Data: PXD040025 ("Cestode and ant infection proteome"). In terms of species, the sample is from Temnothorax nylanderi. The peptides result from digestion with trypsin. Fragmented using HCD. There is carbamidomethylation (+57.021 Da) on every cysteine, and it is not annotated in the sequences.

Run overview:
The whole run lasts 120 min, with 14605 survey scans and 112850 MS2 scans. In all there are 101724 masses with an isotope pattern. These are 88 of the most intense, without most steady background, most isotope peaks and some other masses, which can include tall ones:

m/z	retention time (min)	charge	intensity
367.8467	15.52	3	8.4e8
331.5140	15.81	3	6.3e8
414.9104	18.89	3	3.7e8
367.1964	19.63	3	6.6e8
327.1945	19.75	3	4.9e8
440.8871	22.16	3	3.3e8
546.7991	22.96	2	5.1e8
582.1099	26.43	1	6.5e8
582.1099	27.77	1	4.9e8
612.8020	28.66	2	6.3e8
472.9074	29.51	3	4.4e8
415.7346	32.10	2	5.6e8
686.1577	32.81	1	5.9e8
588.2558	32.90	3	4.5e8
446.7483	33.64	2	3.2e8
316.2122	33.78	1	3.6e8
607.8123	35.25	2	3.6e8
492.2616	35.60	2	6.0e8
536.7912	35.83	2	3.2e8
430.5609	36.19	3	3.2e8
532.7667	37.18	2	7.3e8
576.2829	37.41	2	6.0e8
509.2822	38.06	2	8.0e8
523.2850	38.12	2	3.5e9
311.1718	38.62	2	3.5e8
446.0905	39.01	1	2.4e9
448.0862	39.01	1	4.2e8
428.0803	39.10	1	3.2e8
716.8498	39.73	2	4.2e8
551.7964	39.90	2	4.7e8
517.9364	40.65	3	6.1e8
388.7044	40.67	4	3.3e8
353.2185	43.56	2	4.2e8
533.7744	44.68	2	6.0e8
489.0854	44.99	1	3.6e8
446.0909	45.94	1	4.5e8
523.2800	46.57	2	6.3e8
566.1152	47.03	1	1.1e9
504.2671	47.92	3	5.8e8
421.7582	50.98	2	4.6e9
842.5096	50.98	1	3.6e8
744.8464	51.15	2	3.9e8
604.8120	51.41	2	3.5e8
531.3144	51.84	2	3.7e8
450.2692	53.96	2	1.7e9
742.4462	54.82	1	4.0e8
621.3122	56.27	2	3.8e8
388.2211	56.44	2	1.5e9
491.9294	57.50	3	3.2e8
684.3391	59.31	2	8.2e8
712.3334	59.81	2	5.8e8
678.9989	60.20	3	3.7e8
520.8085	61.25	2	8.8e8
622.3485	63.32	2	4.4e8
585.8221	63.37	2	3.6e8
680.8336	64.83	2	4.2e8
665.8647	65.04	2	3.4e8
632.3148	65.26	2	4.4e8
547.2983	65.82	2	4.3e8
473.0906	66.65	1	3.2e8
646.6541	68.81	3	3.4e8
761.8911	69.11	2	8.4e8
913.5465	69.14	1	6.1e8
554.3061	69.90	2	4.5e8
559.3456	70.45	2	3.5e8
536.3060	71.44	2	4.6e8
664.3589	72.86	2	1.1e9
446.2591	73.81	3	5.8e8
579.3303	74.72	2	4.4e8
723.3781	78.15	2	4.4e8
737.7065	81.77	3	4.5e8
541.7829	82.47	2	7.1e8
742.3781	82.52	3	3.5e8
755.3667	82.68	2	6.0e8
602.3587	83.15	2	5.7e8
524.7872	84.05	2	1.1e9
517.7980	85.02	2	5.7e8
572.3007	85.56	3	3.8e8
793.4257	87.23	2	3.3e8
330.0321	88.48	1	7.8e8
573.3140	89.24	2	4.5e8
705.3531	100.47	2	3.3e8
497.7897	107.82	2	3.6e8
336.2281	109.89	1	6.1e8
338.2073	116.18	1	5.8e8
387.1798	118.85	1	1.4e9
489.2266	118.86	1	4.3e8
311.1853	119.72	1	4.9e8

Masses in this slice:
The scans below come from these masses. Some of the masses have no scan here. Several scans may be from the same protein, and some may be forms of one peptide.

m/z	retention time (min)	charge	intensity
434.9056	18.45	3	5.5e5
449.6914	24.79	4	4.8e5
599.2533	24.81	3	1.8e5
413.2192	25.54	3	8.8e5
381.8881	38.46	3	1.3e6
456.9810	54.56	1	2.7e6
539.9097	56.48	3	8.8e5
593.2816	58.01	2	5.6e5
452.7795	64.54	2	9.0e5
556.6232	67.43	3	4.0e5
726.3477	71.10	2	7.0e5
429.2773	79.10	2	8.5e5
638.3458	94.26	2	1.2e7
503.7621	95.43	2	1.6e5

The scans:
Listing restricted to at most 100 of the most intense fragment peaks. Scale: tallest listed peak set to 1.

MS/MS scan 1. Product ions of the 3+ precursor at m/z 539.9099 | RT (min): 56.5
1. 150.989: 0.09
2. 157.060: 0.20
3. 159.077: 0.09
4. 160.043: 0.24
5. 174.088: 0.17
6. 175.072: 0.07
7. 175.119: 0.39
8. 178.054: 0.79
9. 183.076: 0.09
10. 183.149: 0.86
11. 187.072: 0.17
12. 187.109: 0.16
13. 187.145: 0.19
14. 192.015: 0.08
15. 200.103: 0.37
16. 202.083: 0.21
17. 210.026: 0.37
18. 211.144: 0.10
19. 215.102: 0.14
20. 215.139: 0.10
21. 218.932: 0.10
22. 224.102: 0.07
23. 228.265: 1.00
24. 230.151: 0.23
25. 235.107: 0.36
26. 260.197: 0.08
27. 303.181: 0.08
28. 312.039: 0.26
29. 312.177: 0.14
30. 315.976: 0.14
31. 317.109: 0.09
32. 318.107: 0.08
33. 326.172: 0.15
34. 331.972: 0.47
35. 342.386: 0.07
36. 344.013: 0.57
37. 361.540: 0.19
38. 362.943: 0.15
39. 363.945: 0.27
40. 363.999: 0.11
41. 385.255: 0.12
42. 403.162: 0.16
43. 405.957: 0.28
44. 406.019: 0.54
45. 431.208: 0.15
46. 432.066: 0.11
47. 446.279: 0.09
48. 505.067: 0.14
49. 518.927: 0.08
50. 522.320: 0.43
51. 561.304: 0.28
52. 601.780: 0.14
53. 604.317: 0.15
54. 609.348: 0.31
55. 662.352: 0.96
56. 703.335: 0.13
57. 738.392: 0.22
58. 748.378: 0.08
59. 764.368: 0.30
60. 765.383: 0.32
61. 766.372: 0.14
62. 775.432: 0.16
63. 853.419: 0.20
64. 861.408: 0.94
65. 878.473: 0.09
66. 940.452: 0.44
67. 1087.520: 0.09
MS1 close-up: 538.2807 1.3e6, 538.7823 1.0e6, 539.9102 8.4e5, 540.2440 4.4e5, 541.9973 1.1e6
Candidates: {"NSDVDFSDESPLHR": "99%"}
From: Gamma-glutamylcyclotransferase family protein (LOC112456228, A0A6J1Q0B1, Temnothorax curvispinosus)
Peak annotations: 174.088 a2 | 175.119 y1 | 202.083 b2 | 312.177 y2 | 317.109 b3 | 522.320 y4 | 601.780 y10^2+ | 609.348 y5 | 738.392 y6 | 853.419 y7 | 940.452 y8 | 1087.520 y9

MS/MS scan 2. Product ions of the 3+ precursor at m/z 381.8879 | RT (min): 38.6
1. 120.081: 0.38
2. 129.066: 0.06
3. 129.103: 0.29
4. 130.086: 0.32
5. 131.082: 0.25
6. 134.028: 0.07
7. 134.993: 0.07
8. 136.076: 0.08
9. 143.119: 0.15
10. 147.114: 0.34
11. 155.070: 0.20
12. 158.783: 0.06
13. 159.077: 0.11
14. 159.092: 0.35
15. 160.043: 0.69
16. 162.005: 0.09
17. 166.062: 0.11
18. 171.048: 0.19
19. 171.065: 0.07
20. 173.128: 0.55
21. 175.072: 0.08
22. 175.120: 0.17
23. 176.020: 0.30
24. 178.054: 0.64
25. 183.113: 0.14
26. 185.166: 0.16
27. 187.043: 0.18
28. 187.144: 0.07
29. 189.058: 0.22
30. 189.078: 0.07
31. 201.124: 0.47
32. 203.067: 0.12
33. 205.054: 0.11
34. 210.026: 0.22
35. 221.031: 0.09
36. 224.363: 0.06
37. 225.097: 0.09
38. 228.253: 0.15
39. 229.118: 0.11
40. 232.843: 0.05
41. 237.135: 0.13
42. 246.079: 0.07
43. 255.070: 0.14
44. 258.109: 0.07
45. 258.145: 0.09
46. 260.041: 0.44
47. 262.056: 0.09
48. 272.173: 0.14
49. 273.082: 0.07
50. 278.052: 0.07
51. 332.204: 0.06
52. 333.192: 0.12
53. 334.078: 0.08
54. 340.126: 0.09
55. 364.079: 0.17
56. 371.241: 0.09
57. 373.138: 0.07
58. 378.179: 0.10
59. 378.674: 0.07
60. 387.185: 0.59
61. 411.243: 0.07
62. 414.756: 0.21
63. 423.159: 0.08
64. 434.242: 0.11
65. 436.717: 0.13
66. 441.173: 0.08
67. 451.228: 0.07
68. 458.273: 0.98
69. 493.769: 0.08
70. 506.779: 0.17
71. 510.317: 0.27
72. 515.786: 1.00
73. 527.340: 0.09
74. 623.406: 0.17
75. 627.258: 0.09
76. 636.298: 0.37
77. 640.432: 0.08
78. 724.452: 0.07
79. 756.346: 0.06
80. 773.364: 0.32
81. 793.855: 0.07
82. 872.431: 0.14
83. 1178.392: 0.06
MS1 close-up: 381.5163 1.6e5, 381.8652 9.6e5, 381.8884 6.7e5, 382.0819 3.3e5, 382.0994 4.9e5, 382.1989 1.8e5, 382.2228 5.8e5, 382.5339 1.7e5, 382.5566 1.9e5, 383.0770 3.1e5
Candidates: {"LDSSTIVRPR": "99%"}
From: Ubiquitin carboxyl-terminal hydrolase (DBV15_01933, A0A4V6RGN7, Temnothorax longispinosus)
Peak annotations: 175.120 y1 | 201.124 a2 | 229.118 b2 | 272.173 y2 | 371.241 y6^2+ | 411.243 y3-NH3 | 414.756 y7^2+ | 458.273 y8^2+ | 506.779 y9-H2O^2+ | 510.317 y4-NH3 | 515.786 y9^2+ | 527.340 y4 | 623.406 y5-NH3 | 640.432 y5 | 724.452 y6-NH3
Apparently also in the isolation window: ASLVHSDTWK, 3+, precursor 381.87. Ions: 147.114 y1 | 159.077 b2 | 333.192 y2 | 434.242 y3 | 636.298 y5 | 773.364 y6 | 872.431 y7

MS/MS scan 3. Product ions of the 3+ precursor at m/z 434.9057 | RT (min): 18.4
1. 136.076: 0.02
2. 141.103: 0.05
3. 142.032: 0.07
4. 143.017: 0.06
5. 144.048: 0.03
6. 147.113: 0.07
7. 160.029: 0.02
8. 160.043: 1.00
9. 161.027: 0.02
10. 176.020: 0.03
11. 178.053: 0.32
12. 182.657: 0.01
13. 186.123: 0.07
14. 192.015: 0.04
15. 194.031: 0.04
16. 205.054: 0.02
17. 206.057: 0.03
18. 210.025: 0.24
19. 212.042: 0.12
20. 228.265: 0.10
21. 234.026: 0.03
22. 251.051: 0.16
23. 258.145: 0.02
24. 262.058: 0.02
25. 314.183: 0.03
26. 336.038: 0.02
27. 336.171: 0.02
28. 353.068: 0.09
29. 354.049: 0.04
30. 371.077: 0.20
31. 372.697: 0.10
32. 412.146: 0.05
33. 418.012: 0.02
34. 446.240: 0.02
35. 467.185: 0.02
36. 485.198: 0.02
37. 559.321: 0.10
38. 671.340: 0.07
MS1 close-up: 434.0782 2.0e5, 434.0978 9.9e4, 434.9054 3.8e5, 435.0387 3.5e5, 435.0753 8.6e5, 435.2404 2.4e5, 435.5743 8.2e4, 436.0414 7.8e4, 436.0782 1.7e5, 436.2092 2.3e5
Candidates: none found

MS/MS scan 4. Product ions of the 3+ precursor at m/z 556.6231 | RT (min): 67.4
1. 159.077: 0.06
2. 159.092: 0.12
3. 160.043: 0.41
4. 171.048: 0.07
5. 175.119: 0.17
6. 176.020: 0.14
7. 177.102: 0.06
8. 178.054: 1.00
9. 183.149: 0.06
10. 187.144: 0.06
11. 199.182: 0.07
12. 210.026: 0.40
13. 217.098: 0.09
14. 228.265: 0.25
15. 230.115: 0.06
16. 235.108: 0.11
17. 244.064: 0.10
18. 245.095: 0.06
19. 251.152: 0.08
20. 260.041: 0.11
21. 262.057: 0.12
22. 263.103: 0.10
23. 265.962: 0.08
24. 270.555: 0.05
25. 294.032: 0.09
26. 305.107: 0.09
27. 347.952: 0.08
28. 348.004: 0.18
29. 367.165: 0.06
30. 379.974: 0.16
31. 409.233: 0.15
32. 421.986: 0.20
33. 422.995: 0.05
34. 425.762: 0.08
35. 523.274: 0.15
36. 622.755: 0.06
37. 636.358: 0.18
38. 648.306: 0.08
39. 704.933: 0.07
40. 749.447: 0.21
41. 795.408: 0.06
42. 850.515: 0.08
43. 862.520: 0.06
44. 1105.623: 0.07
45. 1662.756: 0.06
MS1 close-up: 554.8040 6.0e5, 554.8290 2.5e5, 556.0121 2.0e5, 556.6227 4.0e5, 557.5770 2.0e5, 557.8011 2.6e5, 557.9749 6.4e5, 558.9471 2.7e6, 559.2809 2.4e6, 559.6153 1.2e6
Candidates: {"FDTQANEILINPHR": "99%"}
From: Probable Ufm1-specific protease 2 (LOC112461287, A0A6J1QNX3, Temnothorax curvispinosus)
Peak annotations: 175.119 y1 | 235.108 a2 | 245.095 b2-H2O | 263.103 b2 | 409.233 y3 | 523.274 y4 | 636.358 y5 | 749.447 y6 | 862.520 y7 | 1105.623 y9

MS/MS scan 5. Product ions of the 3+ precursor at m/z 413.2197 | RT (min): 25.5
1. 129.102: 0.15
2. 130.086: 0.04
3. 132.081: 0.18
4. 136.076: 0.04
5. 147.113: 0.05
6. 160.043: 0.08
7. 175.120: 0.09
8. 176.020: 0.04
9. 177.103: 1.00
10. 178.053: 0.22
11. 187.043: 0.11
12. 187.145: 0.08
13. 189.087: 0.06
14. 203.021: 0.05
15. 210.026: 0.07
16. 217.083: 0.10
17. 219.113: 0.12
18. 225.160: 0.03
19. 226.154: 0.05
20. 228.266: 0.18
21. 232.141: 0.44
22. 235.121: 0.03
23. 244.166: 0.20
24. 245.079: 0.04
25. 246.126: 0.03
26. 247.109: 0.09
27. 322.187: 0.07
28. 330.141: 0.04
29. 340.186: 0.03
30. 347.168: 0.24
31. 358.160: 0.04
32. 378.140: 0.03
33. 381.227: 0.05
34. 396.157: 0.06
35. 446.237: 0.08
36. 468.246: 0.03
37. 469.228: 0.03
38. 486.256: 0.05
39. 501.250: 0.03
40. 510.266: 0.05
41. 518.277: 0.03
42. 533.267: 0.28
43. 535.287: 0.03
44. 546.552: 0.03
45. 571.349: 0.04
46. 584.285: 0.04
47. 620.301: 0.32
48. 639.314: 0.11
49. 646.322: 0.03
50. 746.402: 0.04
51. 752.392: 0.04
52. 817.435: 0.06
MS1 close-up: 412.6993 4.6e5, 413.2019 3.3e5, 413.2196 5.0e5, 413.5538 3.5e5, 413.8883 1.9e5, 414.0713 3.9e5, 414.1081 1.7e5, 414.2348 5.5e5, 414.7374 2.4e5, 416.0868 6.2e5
Candidates: {"KLDELEEHPK": "90%"}
From: Gamma-glutamylcyclotransferase family protein (LOC112456228, A0A6J1Q0B1, Temnothorax curvispinosus)
Peak annotations: 129.102 y1-H2O | 130.086 y1-NH3 | 147.113 y1 | 225.160 b2-NH3 | 226.154 y2-H2O | 235.121 b4-NH3^2+ | 244.166 y2 | 340.186 b3-NH3 | 381.227 y3 | 468.246 b4-H2O | 469.228 b4-NH3 | 486.256 b4 | 510.266 y4 | 639.314 y5 | 752.392 y6

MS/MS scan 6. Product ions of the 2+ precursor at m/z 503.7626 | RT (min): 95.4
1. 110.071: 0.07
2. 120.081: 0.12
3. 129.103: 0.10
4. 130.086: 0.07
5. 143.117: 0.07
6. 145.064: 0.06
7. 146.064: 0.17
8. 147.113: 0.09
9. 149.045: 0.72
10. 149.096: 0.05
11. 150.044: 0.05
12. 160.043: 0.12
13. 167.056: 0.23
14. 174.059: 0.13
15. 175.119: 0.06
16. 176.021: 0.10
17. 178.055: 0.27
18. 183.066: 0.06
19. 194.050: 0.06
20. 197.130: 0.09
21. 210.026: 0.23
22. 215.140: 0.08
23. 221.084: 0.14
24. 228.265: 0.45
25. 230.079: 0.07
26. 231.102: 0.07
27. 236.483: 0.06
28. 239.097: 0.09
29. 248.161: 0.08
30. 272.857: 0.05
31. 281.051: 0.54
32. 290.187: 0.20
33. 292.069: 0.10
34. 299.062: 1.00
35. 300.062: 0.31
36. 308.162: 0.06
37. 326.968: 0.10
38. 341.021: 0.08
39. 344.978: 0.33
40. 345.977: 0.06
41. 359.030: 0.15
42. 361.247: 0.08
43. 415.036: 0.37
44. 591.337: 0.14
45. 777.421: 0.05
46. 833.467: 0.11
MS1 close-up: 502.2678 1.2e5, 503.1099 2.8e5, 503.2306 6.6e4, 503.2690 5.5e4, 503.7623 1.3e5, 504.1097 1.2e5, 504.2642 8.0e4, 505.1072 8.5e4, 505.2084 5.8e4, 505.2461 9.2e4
Candidates: {"(+42.01)-MELTELTK": "80%"}
From: Ubiquitin carboxyl-terminal hydrolase (DBV15_01933, A0A4V6RGN7, Temnothorax longispinosus), if the peptide is right
Peak annotations: 129.103 y1-H2O | 130.086 y1-NH3 | 146.064 a1 | 147.113 y1 | 174.059 b1 | 248.161 y2 | 361.247 y3 | 591.337 y5 | 833.467 y7

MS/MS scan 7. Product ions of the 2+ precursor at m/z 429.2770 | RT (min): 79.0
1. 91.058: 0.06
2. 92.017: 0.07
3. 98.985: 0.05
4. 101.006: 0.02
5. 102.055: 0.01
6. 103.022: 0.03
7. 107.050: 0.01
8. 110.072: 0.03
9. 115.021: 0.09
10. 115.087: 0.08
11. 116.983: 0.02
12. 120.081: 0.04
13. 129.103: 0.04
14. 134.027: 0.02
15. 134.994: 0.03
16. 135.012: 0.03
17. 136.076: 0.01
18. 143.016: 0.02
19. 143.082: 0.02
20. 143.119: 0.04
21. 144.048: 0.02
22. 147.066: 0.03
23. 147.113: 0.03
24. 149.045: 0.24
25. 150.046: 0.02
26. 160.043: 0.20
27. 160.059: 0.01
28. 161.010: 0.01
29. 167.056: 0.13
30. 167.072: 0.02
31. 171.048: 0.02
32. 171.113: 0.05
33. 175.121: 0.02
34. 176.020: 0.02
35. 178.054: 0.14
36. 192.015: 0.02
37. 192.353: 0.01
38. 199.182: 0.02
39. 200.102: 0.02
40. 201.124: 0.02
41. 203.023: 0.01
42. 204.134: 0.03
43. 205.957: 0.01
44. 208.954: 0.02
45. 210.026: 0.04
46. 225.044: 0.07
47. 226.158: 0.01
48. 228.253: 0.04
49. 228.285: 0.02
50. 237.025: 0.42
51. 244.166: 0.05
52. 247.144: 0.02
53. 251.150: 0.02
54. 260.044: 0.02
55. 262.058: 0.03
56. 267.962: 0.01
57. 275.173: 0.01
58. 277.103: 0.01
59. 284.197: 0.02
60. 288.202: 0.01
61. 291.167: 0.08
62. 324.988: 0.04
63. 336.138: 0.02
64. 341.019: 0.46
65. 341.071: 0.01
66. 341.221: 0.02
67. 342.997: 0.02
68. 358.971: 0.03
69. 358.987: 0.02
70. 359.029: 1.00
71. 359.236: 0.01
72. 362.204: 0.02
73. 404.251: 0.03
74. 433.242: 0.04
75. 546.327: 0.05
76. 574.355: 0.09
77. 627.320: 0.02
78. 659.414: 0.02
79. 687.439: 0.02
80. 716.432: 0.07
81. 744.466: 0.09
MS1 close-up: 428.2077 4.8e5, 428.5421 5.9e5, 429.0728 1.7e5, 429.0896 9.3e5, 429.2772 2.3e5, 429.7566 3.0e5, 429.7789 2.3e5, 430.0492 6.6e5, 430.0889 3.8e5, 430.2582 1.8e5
Candidates: {"LGIGLLSGK": "90%"}
From: Ubiquitin carboxyl-terminal hydrolase (DBV15_01933, A0A4V6RGN7, Temnothorax longispinosus)
Peak annotations: 129.103 y1-H2O | 143.119 a2 | 147.113 y1 | 171.113 b2 | 204.134 y2 | 284.197 b3 | 291.167 y3 | 341.221 b4 | 404.251 y4 | 574.355 y6 | 687.439 y7 | 744.466 y8

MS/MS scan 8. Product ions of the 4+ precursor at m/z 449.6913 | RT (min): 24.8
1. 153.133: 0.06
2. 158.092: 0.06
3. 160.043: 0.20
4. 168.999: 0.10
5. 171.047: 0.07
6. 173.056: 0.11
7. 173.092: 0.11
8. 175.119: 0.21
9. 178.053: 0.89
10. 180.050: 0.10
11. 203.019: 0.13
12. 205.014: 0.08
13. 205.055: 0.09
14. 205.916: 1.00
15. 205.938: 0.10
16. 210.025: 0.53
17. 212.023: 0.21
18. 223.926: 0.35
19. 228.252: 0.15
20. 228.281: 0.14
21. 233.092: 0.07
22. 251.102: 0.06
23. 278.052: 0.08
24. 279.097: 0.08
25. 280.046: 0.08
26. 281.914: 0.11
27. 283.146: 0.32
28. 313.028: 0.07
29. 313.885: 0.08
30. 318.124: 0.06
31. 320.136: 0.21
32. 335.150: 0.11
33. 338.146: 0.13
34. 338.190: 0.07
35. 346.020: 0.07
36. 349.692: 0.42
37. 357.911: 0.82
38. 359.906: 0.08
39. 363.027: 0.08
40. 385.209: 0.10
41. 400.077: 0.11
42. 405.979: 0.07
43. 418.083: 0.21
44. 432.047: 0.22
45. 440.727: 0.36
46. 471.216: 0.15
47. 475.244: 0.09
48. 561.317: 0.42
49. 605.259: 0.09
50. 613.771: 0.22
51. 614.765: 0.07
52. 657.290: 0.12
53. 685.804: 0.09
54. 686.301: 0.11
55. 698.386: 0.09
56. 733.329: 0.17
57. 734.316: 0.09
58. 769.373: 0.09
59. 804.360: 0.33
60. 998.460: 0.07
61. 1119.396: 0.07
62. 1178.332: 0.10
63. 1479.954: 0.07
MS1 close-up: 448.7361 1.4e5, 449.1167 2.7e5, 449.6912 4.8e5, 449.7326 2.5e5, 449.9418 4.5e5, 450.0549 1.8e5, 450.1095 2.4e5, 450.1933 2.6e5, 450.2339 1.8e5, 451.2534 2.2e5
Candidates: {"FYDGSGGNGHAEEHYR": "99%"}
From: Ubiquitin carboxyl-terminal hydrolase (DBV15_01933, A0A4V6RGN7, Temnothorax longispinosus)
Peak annotations: 158.092 y1-NH3 | 175.119 y1 | 283.146 a2 | 471.216 y7^2+ | 475.244 y3 | 605.259 y11-NH3^2+ | 613.771 y11^2+ | 657.290 y12^2+ | 685.804 y13^2+ | 686.301 y13^2+ isotope | 733.329 y5 | 734.316 y14-H2O^2+ | 804.360 y6 | 998.460 y8

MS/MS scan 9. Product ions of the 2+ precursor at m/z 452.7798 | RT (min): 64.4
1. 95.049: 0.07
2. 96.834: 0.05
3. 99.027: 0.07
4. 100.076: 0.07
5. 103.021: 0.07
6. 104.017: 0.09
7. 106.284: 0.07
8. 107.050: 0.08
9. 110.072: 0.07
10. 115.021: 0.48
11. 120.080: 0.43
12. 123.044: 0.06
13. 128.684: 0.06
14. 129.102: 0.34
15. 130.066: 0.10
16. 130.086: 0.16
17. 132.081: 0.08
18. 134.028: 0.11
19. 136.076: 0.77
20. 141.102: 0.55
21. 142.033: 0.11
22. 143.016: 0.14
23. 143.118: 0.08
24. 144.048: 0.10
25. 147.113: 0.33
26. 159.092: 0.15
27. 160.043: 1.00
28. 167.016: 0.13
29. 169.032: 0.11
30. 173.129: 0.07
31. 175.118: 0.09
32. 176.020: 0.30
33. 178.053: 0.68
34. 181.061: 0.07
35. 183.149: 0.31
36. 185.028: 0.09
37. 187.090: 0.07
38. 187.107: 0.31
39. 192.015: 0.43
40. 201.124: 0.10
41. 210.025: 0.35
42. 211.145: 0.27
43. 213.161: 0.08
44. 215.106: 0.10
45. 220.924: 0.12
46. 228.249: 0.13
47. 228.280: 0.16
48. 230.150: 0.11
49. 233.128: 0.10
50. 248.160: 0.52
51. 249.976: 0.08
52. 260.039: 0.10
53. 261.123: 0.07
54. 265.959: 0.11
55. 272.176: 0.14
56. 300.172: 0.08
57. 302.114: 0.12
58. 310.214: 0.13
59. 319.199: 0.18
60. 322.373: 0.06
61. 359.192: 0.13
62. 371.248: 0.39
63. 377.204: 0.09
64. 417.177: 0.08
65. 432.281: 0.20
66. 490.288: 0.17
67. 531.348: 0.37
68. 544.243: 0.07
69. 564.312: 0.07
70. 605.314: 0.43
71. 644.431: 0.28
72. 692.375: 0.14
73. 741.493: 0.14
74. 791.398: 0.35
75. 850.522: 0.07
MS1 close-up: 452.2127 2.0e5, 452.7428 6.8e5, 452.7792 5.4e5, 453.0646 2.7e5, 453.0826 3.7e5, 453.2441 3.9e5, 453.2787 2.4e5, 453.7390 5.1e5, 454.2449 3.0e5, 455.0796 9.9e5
Candidates: {"YPLVIATK": "99%"}
From: Gamma-glutamylcyclotransferase family protein (LOC112456228, A0A6J1Q0B1, Temnothorax curvispinosus)
Peak annotations: 129.102 y1-H2O | 130.086 y1-NH3 | 136.076 Y immonium | 147.113 y1 | 230.150 y2-H2O | 233.128 a2 | 248.160 y2 | 261.123 b2 | 310.214 internal PLV | 319.199 y3 | 371.248 y7^2+ | 432.281 y4 | 531.348 y5 | 644.431 y6 | 741.493 y7

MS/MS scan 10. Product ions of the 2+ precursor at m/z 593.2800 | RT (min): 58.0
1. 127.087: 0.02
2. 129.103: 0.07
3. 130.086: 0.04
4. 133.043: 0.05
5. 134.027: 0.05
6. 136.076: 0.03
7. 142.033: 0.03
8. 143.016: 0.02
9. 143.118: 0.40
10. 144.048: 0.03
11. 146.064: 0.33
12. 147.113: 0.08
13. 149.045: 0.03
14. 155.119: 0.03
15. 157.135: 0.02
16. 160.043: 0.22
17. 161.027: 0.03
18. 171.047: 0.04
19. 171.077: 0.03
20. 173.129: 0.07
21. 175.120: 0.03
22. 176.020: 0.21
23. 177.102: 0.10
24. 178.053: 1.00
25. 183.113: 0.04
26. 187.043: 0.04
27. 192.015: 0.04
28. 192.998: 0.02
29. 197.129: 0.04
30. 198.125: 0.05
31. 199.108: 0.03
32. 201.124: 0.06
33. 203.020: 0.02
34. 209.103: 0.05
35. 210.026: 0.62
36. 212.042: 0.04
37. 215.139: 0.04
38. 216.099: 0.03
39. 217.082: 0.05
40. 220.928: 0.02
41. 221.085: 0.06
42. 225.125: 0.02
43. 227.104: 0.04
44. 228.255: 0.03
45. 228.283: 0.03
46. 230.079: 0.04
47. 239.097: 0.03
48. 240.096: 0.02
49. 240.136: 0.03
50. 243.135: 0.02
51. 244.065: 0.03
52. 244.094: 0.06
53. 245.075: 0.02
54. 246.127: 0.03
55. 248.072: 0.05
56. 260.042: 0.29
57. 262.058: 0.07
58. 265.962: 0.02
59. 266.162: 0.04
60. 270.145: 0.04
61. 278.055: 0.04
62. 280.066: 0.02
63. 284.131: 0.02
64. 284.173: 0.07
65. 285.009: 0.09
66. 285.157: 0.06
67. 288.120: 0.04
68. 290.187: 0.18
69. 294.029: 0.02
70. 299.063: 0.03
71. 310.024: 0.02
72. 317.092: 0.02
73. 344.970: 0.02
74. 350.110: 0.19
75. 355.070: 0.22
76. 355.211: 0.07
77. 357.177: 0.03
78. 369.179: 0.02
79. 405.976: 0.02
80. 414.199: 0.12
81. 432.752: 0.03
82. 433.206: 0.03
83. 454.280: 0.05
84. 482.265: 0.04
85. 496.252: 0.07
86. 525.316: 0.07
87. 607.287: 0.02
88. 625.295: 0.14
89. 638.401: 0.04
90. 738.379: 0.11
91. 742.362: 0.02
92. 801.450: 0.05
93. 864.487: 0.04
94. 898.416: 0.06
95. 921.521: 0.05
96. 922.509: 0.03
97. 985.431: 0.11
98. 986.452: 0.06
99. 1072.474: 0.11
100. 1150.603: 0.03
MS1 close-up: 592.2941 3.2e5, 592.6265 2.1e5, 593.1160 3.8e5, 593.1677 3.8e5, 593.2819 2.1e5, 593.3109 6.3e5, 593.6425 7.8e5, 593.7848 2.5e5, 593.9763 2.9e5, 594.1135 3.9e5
Candidates: {"LSSCLESFSR": "90%"}
From: Ubiquitin carboxyl-terminal hydrolase (DBV15_01933, A0A4V6RGN7, Temnothorax longispinosus)
Peak annotations: 133.043 C(cam) immonium | 173.129 a2 | 175.120 y1 | 183.113 b2-H2O | 201.124 b2 | 270.145 b3-H2O | 496.252 y4 | 607.287 y5-H2O | 625.295 y5 | 738.379 y6 | 898.416 y7 | 1072.474 y9

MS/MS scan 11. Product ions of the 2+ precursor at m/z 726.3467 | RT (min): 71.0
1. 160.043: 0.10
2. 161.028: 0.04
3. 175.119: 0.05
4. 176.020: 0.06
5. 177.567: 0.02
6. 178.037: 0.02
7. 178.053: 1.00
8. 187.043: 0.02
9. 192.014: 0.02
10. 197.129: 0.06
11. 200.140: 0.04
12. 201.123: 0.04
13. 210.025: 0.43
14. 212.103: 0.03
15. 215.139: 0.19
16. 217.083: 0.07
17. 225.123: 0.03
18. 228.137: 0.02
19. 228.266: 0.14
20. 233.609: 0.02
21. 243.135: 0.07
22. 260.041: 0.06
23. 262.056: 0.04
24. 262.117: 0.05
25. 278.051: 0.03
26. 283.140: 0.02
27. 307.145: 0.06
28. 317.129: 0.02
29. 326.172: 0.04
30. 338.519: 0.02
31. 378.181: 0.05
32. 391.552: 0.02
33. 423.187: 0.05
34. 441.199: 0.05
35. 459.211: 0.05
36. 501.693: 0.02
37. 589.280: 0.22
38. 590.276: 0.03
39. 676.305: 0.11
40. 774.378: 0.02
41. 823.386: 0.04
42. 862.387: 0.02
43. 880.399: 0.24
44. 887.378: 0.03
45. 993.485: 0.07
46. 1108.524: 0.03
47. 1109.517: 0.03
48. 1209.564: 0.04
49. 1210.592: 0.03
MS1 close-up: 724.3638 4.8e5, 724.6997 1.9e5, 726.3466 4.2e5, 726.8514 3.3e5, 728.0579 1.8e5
Candidates: {"ELTDIGFSPNACK": "99%"}
From: Ubiquitin carboxyl-terminal hydrolase (DBV15_01933, A0A4V6RGN7, Temnothorax longispinosus)
Peak annotations: 215.139 a2 | 225.123 b2-H2O | 243.135 b2 | 283.140 internal PNA | 307.145 y2 | 326.172 b3-H2O | 378.181 y3 | 441.199 b4-H2O | 459.211 b4 | 589.280 y5 | 676.305 y6 | 823.386 y7 | 862.387 y8-H2O | 880.399 y8 | 993.485 y9 | 1108.524 y10 | 1209.564 y11

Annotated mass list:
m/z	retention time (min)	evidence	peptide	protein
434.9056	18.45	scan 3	not assigned	-
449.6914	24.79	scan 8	FYDGSGGNGHAEEHYR	Ubiquitin carboxyl-terminal hydrolase (A0A4V6RGN7)
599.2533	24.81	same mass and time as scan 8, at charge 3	FYDGSGGNGHAEEHYR	Ubiquitin carboxyl-terminal hydrolase (A0A4V6RGN7)
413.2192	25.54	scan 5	KLDELEEHPK	Gamma-glutamylcyclotransferase family protein (A0A6J1Q0B1)
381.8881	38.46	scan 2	LDSSTIVRPR	Ubiquitin carboxyl-terminal hydrolase (A0A4V6RGN7)
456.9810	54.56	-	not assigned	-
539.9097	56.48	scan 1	NSDVDFSDESPLHR	Gamma-glutamylcyclotransferase family protein (A0A6J1Q0B1)
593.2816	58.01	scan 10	LSSCLESFSR	Ubiquitin carboxyl-terminal hydrolase (A0A4V6RGN7)
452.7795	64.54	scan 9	YPLVIATK	Gamma-glutamylcyclotransferase family protein (A0A6J1Q0B1)
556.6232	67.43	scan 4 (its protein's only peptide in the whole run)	FDTQANEILINPHR	Probable Ufm1-specific protease 2 (A0A6J1QNX3) (rests on one peptide)
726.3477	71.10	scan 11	ELTDIGFSPNACK	Ubiquitin carboxyl-terminal hydrolase (A0A4V6RGN7)
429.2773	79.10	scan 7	LGIGLLSGK	Ubiquitin carboxyl-terminal hydrolase (A0A4V6RGN7)
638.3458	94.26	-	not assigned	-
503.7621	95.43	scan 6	(+42.01)-MELTELTK (uncertain)	Ubiquitin carboxyl-terminal hydrolase (A0A4V6RGN7), if the peptide is right

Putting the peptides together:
- Scans 1, 5 and 9: 3 peptides of Gamma-glutamylcyclotransferase family protein (LOC112456228, A0A6J1Q0B1, Temnothorax curvispinosus). These scans cover residues 30-43, 80-87 and 117-126 of its 206 residues.
- Scans 2, 7, 8, 10 and 11: 5 peptides of Ubiquitin carboxyl-terminal hydrolase (DBV15_01933, A0A4V6RGN7, Temnothorax longispinosus). These scans cover residues 310-325, 468-476, 601-610, 613-622 and 716-728 of its 897 residues. Scan 6 may belong here too.